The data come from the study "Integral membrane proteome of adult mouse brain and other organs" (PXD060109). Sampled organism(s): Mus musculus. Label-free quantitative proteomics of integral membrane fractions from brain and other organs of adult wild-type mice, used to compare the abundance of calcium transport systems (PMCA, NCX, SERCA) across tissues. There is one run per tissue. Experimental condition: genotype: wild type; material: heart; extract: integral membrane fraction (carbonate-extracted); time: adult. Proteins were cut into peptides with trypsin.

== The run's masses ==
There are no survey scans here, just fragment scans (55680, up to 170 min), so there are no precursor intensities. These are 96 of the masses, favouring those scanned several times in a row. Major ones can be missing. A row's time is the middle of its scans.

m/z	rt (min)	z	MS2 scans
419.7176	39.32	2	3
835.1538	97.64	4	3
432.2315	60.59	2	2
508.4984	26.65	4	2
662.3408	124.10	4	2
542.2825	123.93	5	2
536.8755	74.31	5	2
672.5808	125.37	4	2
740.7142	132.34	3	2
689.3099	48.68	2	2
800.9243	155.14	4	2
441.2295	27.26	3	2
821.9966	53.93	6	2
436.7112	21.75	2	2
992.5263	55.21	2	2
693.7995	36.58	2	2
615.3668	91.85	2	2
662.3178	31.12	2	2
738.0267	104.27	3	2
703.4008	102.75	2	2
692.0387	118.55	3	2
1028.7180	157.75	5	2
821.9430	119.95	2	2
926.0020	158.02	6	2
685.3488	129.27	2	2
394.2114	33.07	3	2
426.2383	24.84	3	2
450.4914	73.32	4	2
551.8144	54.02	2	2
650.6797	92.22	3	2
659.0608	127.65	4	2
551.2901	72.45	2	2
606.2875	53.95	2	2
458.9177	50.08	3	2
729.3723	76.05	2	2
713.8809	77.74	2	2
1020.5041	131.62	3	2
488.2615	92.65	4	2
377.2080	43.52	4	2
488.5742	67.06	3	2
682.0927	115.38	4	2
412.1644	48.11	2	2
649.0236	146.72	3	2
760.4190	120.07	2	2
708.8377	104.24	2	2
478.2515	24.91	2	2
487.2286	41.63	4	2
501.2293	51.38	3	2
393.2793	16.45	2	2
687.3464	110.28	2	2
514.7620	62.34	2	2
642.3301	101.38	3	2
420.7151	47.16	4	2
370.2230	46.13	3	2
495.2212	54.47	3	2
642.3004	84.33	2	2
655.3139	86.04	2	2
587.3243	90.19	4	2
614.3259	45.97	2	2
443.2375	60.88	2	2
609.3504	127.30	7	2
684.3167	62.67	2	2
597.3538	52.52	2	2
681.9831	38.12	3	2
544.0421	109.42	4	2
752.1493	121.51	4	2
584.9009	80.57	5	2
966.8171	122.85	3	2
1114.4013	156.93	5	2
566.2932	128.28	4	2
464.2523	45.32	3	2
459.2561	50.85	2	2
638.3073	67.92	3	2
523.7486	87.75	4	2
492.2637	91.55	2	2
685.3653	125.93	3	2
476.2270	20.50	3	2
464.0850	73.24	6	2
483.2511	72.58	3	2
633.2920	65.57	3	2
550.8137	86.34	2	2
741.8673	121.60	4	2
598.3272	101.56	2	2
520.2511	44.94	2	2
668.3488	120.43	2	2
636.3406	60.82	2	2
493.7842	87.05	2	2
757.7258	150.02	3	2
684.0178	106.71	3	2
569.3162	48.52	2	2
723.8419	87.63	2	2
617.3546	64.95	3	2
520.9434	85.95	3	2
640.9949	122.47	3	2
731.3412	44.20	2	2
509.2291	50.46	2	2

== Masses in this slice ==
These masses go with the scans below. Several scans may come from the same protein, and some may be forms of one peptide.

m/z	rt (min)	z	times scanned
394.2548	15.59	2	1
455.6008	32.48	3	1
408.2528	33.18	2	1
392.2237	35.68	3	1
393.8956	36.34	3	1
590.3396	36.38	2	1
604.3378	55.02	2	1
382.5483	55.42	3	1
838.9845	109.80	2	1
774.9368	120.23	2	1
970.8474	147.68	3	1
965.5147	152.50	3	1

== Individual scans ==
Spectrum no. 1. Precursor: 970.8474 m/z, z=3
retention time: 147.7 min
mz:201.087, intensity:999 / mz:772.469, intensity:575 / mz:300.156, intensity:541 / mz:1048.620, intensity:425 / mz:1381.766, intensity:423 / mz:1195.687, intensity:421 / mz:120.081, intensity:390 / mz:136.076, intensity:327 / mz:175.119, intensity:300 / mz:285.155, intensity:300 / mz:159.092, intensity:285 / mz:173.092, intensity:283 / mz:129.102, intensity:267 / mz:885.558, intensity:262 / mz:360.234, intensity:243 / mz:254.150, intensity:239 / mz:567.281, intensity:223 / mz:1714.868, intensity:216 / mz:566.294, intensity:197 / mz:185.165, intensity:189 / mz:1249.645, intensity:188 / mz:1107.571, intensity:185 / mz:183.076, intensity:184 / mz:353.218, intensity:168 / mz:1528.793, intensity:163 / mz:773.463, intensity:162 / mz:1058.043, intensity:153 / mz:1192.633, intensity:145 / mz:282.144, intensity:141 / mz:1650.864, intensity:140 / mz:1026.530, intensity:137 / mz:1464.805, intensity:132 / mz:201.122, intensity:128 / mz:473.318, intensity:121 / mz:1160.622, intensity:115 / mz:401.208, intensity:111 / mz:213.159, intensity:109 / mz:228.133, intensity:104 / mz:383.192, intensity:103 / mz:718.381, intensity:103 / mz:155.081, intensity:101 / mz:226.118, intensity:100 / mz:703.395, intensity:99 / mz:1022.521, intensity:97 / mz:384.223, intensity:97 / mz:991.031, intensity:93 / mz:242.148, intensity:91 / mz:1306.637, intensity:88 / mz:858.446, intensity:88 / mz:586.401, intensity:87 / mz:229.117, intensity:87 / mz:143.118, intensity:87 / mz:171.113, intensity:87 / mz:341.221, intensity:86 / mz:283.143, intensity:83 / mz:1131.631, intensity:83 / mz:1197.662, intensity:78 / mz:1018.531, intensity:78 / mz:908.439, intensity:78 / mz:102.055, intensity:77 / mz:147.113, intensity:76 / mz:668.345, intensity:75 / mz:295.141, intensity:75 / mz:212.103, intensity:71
Proposed peptide: EAVLNGLVATEVWM(+15.99)WFYIGEIIGKR
Probability: 99%
Assigned peaks: {"175.119": "y1 +R", "360.234": "y3 +GK", "473.318": "y4 +I", "586.401": "y5 +I", "772.469": "y7 +GE", "885.558": "y8 +I", "1048.620": "y9 +Y", "1195.687": "y10 +F", "1381.766": "y11 +W", "1528.793": "y12 +M(+15.99)", "1714.868": "y13 +W", "1022.521": "y16++ +TEV", "1058.043": "y17++ +A", "1107.571": "y18++ +V", "1192.633": "y20++ +GL", "1249.645": "y21++ +N", "201.087": "b2 +EA", "300.156": "b3 +V", "1464.805": "y12-CH4SO", "1160.622": "y20-CH4SO++", "183.076": "b2-H2O", "282.144": "b3-H2O", "566.294": "b6-H2O", "567.281": "b6-NH3", "102.055": "a1", "173.092": "a2", "143.118": "internal AV-CO", "171.113": "internal AV", "185.165": "internal VL-CO", "201.122": "internal EV-CO", "213.159": "internal VL", "228.133": "internal LN", "229.117": "internal EV", "285.155": "internal LNG", "341.221": "internal GLVA", "384.223": "internal VLNG", "120.081": "imm F", "136.076": "imm Y", "159.092": "imm W"}

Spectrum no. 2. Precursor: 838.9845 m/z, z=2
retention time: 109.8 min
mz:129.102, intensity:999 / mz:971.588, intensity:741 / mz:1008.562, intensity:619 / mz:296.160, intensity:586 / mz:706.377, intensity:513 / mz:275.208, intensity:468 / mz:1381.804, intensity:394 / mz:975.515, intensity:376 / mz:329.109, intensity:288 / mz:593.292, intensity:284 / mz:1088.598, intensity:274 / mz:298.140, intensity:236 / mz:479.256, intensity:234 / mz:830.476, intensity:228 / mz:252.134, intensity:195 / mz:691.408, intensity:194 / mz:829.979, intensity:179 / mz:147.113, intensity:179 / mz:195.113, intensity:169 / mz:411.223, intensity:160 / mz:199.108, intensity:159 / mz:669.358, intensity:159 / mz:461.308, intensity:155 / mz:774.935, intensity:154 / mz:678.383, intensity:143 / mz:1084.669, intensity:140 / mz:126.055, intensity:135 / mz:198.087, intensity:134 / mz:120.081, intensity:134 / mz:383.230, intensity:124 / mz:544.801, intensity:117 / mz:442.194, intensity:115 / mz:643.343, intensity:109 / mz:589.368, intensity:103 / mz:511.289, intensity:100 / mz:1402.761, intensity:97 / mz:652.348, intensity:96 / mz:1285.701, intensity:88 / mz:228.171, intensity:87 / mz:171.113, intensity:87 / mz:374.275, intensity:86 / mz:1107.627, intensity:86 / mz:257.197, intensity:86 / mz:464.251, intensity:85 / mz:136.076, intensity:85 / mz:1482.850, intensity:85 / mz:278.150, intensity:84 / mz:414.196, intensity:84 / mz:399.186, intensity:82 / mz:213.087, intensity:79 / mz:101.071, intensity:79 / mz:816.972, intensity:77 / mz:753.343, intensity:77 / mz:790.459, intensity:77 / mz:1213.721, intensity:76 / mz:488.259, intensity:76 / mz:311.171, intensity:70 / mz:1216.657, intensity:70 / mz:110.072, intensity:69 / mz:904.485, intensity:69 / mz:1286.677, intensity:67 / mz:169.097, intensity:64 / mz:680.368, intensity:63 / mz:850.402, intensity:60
Proposed peptide: PPTPAEIPTAIQSVKK
Probability: 99%
Assigned peaks: {"147.113": "y1 +K", "275.208": "y2 +K", "374.275": "y3 +V", "461.308": "y4 +S", "589.368": "y5 +Q", "971.588": "y9", "1084.669": "y10 +I", "1213.721": "y11 +E", "1381.804": "y13 +PA", "691.408": "y13++", "1482.850": "y14 +T", "790.459": "y15++ +P", "195.113": "b2 +PP", "296.160": "b3 +T", "464.251": "b5 +PA", "593.292": "b6 +E", "706.377": "b7 +I", "904.485": "b9 +PT", "975.515": "b10 +A", "1088.598": "b11 +I", "1216.657": "b12 +Q", "1402.761": "b14 +SV", "129.102": "y1-H2O", "257.197": "y2-H2O", "278.150": "b3-H2O", "678.383": "a7", "829.979": "precursor-H2O++", "830.476": "precursor-NH3++", "169.097": "internal PA", "171.113": "internal PT-CO", "199.108": "internal PT", "228.171": "internal VK", "298.140": "internal PAE", "383.230": "internal IPTA", "399.186": "internal TPAE", "411.223": "internal PAEI", "511.289": "internal PTAIQ", "101.071": "imm Q"}

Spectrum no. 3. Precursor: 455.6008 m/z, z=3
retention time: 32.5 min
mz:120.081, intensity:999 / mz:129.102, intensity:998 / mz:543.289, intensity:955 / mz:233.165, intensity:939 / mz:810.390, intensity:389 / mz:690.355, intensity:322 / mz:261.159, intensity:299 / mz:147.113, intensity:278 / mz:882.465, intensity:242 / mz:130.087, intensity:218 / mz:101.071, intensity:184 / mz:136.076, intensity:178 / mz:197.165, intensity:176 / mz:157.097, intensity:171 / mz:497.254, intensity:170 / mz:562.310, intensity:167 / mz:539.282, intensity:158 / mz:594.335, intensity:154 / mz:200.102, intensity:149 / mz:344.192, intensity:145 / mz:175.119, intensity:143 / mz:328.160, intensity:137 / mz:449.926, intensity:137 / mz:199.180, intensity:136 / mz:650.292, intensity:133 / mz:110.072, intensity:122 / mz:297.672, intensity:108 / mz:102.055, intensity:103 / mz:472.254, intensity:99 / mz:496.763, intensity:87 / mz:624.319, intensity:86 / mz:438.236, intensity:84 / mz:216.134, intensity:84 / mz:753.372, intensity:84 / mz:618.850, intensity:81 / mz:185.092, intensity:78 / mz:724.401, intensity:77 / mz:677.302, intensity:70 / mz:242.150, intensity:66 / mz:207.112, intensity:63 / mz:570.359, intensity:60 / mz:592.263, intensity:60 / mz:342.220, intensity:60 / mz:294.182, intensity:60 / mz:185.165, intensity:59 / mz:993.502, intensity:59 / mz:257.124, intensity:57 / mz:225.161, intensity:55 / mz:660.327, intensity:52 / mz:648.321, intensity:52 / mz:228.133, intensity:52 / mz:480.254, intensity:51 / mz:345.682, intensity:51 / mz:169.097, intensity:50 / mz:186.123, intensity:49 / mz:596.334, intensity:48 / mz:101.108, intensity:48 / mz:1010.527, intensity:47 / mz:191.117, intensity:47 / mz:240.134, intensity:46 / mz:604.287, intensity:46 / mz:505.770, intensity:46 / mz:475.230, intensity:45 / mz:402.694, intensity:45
Proposed peptide: KIIQSAK(+57.02)TGSFK
Probability: 90%
Assigned peaks: {"147.113": "y1 +K", "294.182": "y2 +F", "438.236": "y4 +GS", "539.282": "y5 +T", "724.401": "y6 +K(+57.02)", "882.465": "y8 +SA", "1010.527": "y9 +Q", "505.770": "y9++", "562.310": "y10++ +I", "618.850": "y11++ +I", "570.359": "b5", "129.102": "y1-H2O", "130.087": "y1-NH3", "993.502": "y9-NH3", "496.763": "y9-H2O++", "497.254": "y9-NH3++", "225.161": "b2-NH3", "233.165": "b4-H2O++", "101.108": "a1", "449.926": "precursor-NH3+++", "344.192": "internal SAK(+57.02)", "472.254": "internal QSAK(+57.02)", "101.071": "imm Q", "120.081": "imm F"}

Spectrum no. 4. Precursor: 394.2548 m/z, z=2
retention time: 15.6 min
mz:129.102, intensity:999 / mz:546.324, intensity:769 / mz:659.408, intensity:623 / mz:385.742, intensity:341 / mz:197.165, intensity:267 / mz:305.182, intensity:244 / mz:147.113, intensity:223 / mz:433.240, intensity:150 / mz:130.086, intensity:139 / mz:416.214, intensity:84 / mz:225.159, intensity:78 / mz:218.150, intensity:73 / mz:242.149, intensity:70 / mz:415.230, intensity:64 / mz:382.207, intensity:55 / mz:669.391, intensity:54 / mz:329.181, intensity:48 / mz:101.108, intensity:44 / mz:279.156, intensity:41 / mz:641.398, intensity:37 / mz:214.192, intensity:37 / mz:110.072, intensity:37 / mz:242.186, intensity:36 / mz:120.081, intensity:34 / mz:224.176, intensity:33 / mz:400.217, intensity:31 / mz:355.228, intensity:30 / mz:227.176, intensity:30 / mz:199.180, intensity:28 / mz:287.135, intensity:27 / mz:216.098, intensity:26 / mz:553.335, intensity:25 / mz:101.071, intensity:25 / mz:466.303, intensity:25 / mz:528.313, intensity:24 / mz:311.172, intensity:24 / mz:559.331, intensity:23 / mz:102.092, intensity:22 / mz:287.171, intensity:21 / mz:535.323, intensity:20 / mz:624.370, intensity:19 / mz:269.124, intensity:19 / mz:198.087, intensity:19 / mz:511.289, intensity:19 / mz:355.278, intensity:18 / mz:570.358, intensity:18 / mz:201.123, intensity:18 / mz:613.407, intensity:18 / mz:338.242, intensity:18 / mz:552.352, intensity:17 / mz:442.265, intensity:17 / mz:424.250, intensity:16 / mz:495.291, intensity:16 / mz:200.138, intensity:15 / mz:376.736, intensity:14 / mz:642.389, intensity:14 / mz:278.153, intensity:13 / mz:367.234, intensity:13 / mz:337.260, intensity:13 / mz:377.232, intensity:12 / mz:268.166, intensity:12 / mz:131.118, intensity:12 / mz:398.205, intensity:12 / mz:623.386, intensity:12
Compared with scan 3, the neutral mass is about 577.29 Da lighter. Recurring here: scan 3's b5 and y1. Moved by the same mass: scan 3's y8 to 305.182 (y3 here), y9 to 433.240 (y4 here).
Proposed peptide: KIIQSAK
Probability: 99%
Assigned peaks: {"147.113": "y1 +K", "218.150": "y2 +A", "305.182": "y3 +S", "433.240": "y4 +Q", "546.324": "y5 +I", "659.408": "y6 +I", "242.186": "b2 +KI", "570.358": "b5 +IQS", "641.398": "b6 +A", "129.102": "y1-H2O", "130.086": "y1-NH3", "200.138": "y2-H2O", "201.123": "y2-NH3", "287.171": "y3-H2O", "415.230": "y4-H2O", "416.214": "y4-NH3", "528.313": "y5-H2O", "224.176": "b2-H2O", "225.159": "b2-NH3", "337.260": "b3-H2O", "338.242": "b3-NH3", "466.303": "b4-NH3", "552.352": "b5-H2O", "553.335": "b5-NH3", "623.386": "b6-H2O", "624.370": "b6-NH3", "101.108": "a1", "214.192": "a2", "613.407": "a6", "385.742": "precursor-NH3++", "198.087": "internal QS-H2O", "199.180": "internal II-CO", "216.098": "internal QS", "227.176": "internal II", "242.149": "internal IQ", "269.124": "internal QSA-H2O", "287.135": "internal QSA", "311.172": "internal IQS-H2O", "329.181": "internal IQS", "400.217": "internal IQSA", "442.265": "internal IIQS", "101.071": "imm Q"}

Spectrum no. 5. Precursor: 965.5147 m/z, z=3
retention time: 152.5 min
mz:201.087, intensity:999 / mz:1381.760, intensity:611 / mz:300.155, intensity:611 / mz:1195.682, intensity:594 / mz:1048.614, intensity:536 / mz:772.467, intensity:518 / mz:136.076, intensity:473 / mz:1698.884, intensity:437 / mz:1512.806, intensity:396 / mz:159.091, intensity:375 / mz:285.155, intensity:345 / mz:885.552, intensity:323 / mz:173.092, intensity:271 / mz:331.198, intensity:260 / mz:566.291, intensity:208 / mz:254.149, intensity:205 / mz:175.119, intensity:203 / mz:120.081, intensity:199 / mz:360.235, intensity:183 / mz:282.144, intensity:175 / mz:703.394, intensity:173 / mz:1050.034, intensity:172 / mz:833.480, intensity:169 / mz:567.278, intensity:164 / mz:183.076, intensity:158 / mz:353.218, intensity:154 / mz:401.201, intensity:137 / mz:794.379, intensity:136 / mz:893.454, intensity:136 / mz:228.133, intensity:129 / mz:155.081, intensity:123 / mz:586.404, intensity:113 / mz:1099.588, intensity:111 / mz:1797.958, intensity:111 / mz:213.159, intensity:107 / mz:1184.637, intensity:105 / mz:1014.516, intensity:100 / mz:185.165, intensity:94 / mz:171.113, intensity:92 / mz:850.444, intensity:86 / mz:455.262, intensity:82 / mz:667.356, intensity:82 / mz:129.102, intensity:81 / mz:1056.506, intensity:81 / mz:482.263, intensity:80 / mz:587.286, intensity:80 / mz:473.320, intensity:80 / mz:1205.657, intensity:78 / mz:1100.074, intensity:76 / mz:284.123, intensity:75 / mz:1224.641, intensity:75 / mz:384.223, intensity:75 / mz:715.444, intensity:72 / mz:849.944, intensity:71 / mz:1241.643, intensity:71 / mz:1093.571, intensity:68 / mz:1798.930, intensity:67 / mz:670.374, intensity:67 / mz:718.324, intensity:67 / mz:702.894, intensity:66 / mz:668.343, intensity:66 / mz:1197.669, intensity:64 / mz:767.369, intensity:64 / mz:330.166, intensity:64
Compared with scan 1, the neutral mass is about 16.00 Da lighter. The peaks in common include scan 1's y3, y4, y5, y7, y8, y9, y10 and y11. Shifted by that mass, divided by the ion's charge: that scan's y12 to 1512.806, y13 to 1698.884, y16++ to 1014.516, y17++ to 1050.034, y20++ to 1184.637.
Proposed peptide: EAVLNGLVATEVWMWFYIGEIIGKR
Probability: 99%
Assigned peaks: {"175.119": "y1 +R", "360.235": "y3 +GK", "473.320": "y4 +I", "586.404": "y5 +I", "715.444": "y6 +E", "772.467": "y7 +G", "885.552": "y8 +I", "1048.614": "y9 +Y", "1195.682": "y10 +F", "1381.760": "y11 +W", "1512.806": "y12 +M", "1698.884": "y13 +W", "849.944": "y13++", "1797.958": "y14 +V", "1014.516": "y16++ +TE", "1050.034": "y17++ +A", "1184.637": "y20++ +GLV", "1241.643": "y21++ +N", "201.087": "b2 +EA", "300.155": "b3 +V", "183.076": "b2-H2O", "282.144": "b3-H2O", "566.291": "b6-H2O", "567.278": "b6-NH3", "173.092": "a2", "171.113": "internal AV", "185.165": "internal VL-CO", "213.159": "internal VL", "228.133": "internal LN", "285.155": "internal LNG", "330.166": "internal TEV", "384.223": "internal VLNG", "401.201": "internal VATE", "120.081": "imm F", "136.076": "imm Y", "159.091": "imm W", "850.444": "y13++ M+1"}

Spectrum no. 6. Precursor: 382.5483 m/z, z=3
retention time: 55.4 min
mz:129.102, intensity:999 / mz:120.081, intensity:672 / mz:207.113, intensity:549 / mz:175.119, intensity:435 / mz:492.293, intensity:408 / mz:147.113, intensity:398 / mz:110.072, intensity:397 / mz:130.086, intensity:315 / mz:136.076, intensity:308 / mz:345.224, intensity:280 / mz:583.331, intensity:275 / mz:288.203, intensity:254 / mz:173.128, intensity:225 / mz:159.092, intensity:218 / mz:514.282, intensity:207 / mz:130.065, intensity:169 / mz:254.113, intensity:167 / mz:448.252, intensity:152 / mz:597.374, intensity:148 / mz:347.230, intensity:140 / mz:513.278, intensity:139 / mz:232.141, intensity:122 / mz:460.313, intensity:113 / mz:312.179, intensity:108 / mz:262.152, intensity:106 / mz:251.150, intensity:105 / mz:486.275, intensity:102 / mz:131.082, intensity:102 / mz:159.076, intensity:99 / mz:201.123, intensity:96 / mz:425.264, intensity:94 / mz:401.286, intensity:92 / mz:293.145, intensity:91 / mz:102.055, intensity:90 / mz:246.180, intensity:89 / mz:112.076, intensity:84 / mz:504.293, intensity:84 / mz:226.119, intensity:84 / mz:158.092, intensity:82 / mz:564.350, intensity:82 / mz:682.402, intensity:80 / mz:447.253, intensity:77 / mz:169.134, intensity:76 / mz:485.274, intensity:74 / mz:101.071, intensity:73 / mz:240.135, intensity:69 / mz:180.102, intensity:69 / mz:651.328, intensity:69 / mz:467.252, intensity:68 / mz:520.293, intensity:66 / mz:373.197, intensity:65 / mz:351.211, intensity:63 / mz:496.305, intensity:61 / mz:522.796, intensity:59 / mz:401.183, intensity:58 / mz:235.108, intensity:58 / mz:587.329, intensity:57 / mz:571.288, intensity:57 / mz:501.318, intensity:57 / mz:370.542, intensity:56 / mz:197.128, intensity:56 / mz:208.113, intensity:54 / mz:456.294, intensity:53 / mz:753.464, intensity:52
Proposed peptide: TGSFK(+27.99)HLTVK
Probability: 55%
Alternative assignments: TGS(+27.99)FKHLTVK 35%
Positional isomers that this scan does not fully resolve.
Assigned peaks (best match): {"147.113": "y1 +K", "246.180": "y2 +V", "347.230": "y3 +T", "460.313": "y4 +L", "597.374": "y5 +H", "753.464": "y6 +K(+27.99)", "522.796": "y9++ +GSF", "159.076": "b2 +TG", "129.102": "y1-H2O", "130.086": "y1-NH3", "485.274": "y8-H2O++", "514.282": "y9-NH3++", "131.082": "a2", "110.072": "imm H", "120.081": "imm F"}

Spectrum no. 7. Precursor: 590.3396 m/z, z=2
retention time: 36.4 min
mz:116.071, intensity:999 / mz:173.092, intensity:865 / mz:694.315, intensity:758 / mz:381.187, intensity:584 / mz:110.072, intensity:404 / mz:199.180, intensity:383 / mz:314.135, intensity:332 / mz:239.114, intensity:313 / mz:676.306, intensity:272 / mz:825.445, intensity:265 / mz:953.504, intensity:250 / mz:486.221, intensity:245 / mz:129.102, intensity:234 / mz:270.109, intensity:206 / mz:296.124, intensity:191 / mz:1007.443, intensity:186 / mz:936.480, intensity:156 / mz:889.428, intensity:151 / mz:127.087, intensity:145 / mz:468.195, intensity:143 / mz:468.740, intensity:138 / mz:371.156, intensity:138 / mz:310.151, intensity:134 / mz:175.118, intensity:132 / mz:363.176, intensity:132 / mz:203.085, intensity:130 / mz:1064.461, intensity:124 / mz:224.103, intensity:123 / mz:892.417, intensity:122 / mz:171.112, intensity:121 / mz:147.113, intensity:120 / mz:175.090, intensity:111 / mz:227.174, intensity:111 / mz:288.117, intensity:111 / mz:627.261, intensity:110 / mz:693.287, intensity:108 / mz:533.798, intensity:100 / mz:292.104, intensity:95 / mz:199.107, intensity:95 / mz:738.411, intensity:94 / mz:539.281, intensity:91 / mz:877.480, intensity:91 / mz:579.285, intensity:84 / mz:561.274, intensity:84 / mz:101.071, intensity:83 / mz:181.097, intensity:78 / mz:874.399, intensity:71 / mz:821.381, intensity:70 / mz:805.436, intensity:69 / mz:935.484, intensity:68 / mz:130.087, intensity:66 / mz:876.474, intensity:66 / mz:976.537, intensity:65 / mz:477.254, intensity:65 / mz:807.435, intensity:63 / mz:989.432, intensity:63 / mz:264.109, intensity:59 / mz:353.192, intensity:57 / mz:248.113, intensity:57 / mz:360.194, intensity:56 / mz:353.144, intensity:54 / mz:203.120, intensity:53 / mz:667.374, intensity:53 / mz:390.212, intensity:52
Proposed peptide: IIQSAKTGSFK
Probability: 99%
Assigned peaks: {"147.113": "y1 +K", "539.281": "y5", "667.374": "y6 +K", "738.411": "y7 +A", "825.445": "y8 +S", "953.504": "y9 +Q", "477.254": "y9++", "533.798": "y10++ +I", "227.174": "b2 +II", "129.102": "y1-H2O", "130.087": "y1-NH3", "807.435": "y8-H2O", "935.484": "y9-H2O", "936.480": "y9-NH3", "468.740": "y9-NH3++", "199.180": "a2", "101.071": "imm Q"}

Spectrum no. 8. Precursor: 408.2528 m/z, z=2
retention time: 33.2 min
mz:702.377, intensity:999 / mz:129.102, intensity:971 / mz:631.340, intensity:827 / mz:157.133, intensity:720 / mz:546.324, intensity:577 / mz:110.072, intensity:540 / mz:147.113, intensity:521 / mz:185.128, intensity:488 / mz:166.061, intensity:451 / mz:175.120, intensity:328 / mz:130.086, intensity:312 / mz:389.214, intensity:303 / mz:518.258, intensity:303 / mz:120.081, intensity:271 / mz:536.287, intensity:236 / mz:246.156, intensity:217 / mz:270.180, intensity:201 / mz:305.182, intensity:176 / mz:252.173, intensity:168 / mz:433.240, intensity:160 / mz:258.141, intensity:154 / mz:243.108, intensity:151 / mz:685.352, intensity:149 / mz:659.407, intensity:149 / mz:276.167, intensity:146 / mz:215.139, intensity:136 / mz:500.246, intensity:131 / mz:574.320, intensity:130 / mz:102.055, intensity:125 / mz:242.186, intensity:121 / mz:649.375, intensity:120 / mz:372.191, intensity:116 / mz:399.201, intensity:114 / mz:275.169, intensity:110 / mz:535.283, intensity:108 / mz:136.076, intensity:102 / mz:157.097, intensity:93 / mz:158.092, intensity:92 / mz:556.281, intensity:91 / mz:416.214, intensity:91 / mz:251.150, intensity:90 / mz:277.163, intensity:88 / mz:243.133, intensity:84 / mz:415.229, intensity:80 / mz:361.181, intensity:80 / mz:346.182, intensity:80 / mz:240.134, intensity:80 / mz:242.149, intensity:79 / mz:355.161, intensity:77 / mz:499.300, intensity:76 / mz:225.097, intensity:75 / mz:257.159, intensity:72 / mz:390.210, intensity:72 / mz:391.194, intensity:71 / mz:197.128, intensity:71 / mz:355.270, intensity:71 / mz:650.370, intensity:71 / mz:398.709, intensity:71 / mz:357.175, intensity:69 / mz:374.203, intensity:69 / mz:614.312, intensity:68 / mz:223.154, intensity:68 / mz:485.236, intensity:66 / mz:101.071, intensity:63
Relative to scan 4, the neutral mass is about 28.00 Da heavier. Shared peaks include scan 4's y1, y3, y4, y5 and y6. Moved by the same mass: that scan's b2 to 270.180.
Proposed peptide: K(+27.99)IIQSAK
Probability: 55%
Alternative assignments: (+27.99)-KIIQSAK 35%
Positional isomers that this scan does not fully resolve.
Assigned peaks (best match): {"147.113": "y1 +K", "305.182": "y3 +SA", "433.240": "y4 +Q", "546.324": "y5 +I", "659.407": "y6 +I", "270.180": "b2 +K(+27.99)I", "130.086": "y1-NH3", "415.229": "y4-H2O", "416.214": "y4-NH3", "252.173": "b2-H2O", "129.102": "a1", "242.186": "a2", "355.270": "a3", "101.071": "imm Q"}

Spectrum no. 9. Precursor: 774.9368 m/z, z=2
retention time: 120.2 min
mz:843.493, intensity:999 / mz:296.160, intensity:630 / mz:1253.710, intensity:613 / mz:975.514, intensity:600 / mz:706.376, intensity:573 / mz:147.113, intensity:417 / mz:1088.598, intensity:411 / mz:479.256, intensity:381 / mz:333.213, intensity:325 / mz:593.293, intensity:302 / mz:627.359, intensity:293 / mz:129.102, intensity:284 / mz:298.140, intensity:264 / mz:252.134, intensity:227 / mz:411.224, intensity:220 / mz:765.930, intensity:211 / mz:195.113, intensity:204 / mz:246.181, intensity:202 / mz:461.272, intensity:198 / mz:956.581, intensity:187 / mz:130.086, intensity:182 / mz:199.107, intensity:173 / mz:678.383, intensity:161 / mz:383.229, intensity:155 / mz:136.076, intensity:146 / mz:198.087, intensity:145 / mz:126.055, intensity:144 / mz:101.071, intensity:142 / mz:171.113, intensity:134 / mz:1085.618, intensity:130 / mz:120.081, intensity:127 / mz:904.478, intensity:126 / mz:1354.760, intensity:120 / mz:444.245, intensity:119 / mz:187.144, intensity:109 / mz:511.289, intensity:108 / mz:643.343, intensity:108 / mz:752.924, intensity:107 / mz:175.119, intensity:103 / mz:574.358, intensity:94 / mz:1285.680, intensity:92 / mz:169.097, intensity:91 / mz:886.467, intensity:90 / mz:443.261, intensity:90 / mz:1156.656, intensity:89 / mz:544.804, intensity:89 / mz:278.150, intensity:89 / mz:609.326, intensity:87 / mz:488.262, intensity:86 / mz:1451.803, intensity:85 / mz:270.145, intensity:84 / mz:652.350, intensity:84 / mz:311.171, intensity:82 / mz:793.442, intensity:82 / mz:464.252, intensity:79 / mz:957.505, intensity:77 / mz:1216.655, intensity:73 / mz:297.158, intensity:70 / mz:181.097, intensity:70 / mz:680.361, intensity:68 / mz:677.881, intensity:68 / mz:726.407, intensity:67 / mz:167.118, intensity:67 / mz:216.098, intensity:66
Compared with scan 2, the neutral mass is about 128.10 Da lighter. The peaks in common include that scan's b5, b6, b7, b9, b10, b11, b12 and y1. Shifted by that mass: scan 2's y3 to 246.181 (y2 here), y4 to 333.213 (y3 here), y5 to 461.272 (y4 here), y9 to 843.493 (y8 here), y10 to 956.581 (y9 here).
Proposed peptide: PPTPAEIPTAIQSVK
Probability: 99%
Assigned peaks: {"147.113": "y1 +K", "246.181": "y2 +V", "333.213": "y3 +S", "461.272": "y4 +Q", "574.358": "y5 +I", "843.493": "y8 +PTA", "956.581": "y9 +I", "1085.618": "y10 +E", "1156.656": "y11 +A", "1253.710": "y12 +P", "627.359": "y12++", "1354.760": "y13 +T", "677.881": "y13++", "1451.803": "y14 +P", "726.407": "y14++", "195.113": "b2 +PP", "296.160": "b3 +T", "464.252": "b5 +PA", "593.293": "b6 +E", "706.376": "b7 +I", "904.478": "b9 +PT", "975.514": "b10 +A", "1088.598": "b11 +I", "1216.655": "b12 +Q", "129.102": "y1-H2O", "130.086": "y1-NH3", "443.261": "y4-H2O", "444.245": "y4-NH3", "278.150": "b3-H2O", "886.467": "b9-H2O", "957.505": "b10-H2O", "1285.680": "b13-H2O", "167.118": "a2", "678.383": "a7", "765.930": "precursor-H2O++", "169.097": "internal PA", "171.113": "internal PT-CO", "181.097": "internal PT-H2O", "198.087": "internal QS-H2O", "199.107": "internal PT", "216.098": "internal QS", "252.134": "internal TPA-H2O", "270.145": "internal TPA", "298.140": "internal PAE", "383.229": "internal IPTA", "411.224": "internal PAEI", "511.289": "internal PTAIQ", "609.326": "internal PTPAEI", "101.071": "imm Q"}

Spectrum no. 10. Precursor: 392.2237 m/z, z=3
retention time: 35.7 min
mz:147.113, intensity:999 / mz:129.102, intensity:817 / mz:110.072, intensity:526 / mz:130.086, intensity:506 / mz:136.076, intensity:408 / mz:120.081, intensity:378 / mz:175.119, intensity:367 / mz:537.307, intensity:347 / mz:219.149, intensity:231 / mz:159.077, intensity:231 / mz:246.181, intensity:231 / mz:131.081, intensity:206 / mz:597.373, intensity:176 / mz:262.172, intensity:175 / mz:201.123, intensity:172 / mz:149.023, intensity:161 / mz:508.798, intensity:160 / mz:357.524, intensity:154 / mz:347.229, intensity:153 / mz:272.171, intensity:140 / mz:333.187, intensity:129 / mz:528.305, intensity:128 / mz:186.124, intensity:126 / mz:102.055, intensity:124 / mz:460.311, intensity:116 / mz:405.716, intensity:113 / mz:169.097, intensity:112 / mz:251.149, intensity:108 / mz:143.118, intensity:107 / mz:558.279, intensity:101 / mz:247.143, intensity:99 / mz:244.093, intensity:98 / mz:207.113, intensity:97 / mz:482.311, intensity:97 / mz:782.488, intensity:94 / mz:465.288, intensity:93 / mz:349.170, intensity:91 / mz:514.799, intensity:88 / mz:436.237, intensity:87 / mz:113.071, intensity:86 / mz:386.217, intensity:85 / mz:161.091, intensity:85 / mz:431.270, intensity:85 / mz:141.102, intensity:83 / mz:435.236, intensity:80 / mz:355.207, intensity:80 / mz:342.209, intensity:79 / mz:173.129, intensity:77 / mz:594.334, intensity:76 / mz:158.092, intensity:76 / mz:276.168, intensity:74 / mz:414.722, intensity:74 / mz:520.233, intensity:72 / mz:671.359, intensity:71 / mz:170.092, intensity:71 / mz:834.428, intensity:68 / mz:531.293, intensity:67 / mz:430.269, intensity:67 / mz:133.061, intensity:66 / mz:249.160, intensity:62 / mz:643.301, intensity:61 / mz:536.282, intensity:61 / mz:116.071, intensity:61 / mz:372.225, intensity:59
Proposed peptide: TGSFK(+57.02)HLTVK
Probability: 75%
Alternative assignments: something else 25%
Assigned peaks: {"147.113": "y1 +K", "246.181": "y2 +V", "347.229": "y3 +T", "460.311": "y4 +L", "597.373": "y5 +H", "782.488": "y6 +K(+57.02)", "508.798": "y8++ +SF", "537.307": "y9++ +G", "159.077": "b2 +TG", "414.722": "b7++", "129.102": "y1-H2O", "130.086": "y1-NH3", "528.305": "y9-H2O++", "405.716": "b7-H2O++", "131.081": "a2", "386.217": "precursor-H2O+++", "173.129": "internal TV-CO", "201.123": "internal TV", "251.149": "internal HL", "110.072": "imm H", "120.081": "imm F"}

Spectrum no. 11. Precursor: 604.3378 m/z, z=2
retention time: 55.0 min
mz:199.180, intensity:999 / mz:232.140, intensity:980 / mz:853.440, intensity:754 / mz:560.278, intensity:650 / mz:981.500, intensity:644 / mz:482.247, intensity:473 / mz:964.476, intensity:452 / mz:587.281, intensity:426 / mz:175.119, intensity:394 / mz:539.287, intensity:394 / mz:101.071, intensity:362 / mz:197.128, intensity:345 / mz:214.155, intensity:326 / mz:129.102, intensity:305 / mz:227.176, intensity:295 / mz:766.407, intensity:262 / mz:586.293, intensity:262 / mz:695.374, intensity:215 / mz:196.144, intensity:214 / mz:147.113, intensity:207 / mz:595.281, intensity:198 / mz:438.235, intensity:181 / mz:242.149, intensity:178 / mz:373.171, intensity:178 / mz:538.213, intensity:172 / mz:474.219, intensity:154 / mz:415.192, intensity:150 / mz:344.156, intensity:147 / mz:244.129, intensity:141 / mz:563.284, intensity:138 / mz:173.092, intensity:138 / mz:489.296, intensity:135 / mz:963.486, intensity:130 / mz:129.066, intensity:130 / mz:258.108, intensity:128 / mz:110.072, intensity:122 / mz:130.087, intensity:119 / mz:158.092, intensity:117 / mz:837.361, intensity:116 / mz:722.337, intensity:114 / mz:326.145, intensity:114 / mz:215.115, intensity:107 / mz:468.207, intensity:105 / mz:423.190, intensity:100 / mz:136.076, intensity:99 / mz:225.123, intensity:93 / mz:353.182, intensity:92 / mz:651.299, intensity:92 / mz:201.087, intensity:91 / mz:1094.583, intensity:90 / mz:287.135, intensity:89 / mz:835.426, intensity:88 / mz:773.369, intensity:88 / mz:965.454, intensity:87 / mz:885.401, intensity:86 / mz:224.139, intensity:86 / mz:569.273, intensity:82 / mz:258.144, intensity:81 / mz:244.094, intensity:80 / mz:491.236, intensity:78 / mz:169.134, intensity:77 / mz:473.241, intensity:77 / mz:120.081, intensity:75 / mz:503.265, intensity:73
Compared with scan 7, this peptide measures about 28.00 Da heavier. Shared peaks include scan 7's b2, y1 and y5. Moved by the same mass: scan 7's y6 to 695.374, y7 to 766.407, y8 to 853.440, y9 to 981.500.
Proposed peptide: IIQSAK(+27.99)TGSFK
Probability: 90%
Assigned peaks: {"147.113": "y1 +K", "438.235": "y4 +GSF", "539.287": "y5 +T", "695.374": "y6 +K(+27.99)", "766.407": "y7 +A", "853.440": "y8 +S", "981.500": "y9 +Q", "1094.583": "y10 +I", "227.176": "b2 +II", "129.102": "y1-H2O", "130.087": "y1-NH3", "835.426": "y8-H2O", "963.486": "y9-H2O", "964.476": "y9-NH3", "482.247": "y9-H2O++", "199.180": "a2", "287.135": "internal QSA", "101.071": "imm Q", "120.081": "imm F"}

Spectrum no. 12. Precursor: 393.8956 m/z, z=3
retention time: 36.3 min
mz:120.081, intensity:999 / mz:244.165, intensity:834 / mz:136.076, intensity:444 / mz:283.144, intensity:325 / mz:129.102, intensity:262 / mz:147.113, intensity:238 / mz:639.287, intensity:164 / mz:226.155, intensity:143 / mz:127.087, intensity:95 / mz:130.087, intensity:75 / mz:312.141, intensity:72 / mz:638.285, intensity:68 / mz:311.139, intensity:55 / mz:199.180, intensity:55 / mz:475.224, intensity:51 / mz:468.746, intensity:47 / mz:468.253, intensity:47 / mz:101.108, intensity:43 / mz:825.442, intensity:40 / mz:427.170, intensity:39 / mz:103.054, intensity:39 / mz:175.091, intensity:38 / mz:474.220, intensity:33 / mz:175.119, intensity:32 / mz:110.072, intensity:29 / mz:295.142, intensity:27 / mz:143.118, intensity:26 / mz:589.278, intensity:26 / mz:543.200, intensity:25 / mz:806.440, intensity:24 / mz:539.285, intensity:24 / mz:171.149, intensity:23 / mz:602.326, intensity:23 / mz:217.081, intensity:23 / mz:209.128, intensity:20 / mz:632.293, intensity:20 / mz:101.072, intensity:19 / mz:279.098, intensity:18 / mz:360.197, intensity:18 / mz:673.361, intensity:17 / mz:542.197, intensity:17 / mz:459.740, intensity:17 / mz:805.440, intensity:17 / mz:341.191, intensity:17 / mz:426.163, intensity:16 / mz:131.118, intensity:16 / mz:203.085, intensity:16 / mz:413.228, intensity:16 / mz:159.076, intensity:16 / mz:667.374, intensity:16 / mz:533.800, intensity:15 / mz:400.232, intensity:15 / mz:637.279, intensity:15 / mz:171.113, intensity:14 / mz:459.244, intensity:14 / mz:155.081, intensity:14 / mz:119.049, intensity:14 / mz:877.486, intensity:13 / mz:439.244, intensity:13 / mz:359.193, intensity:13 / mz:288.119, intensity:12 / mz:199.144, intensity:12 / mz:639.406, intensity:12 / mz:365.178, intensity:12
Same neutral mass as scan 7, at another charge and at about the same time. The peaks in common include that scan's y1, y5, y6, y8 and y10++.
Proposed peptide: IIQSAKTGSFK
Probability: 99%
Assigned peaks: {"147.113": "y1 +K", "539.285": "y5", "667.374": "y6 +K", "825.442": "y8 +SA", "413.228": "y8++", "533.800": "y10++ +IQ", "400.232": "b8++", "129.102": "y1-H2O", "130.087": "y1-NH3", "468.253": "y9-H2O++", "468.746": "y9-NH3++", "199.180": "a2", "101.072": "imm Q", "101.108": "imm K", "120.081": "imm F"}

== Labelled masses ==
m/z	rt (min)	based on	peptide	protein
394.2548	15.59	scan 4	KIIQSAK	Atp5mg
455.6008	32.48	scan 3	KIIQSAK(+57.02)TGSFK	Atp5mg
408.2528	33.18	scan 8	K(+27.99)IIQSAK (site uncertain)	Atp5mg
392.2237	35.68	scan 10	TGSFK(+57.02)HLTVK (uncertain)	Atp5mg, if the peptide is right
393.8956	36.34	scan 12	IIQSAKTGSFK	Atp5mg
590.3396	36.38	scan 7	IIQSAKTGSFK	Atp5mg
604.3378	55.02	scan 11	IIQSAK(+27.99)TGSFK	Atp5mg
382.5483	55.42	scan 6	TGSFK(+27.99)HLTVK (site uncertain)	Atp5mg
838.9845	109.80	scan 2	PPTPAEIPTAIQSVKK	Atp5mg
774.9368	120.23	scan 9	PPTPAEIPTAIQSVK	Atp5mg
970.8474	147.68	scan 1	EAVLNGLVATEVWM(+15.99)WFYIGEIIGKR	Atp5mg
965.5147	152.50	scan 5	EAVLNGLVATEVWMWFYIGEIIGKR	Atp5mg

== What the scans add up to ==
- Scans 1, 2, 3, 4, 5, 6, 7, 8, 9, 11 and 12: 7 peptides of ATP synthase F(0) complex subunit g, mitochondrial (Atp5mg, Q9CPQ8). These scans cover residues 40-96 of its 103 residues. Scan 10 may belong here too.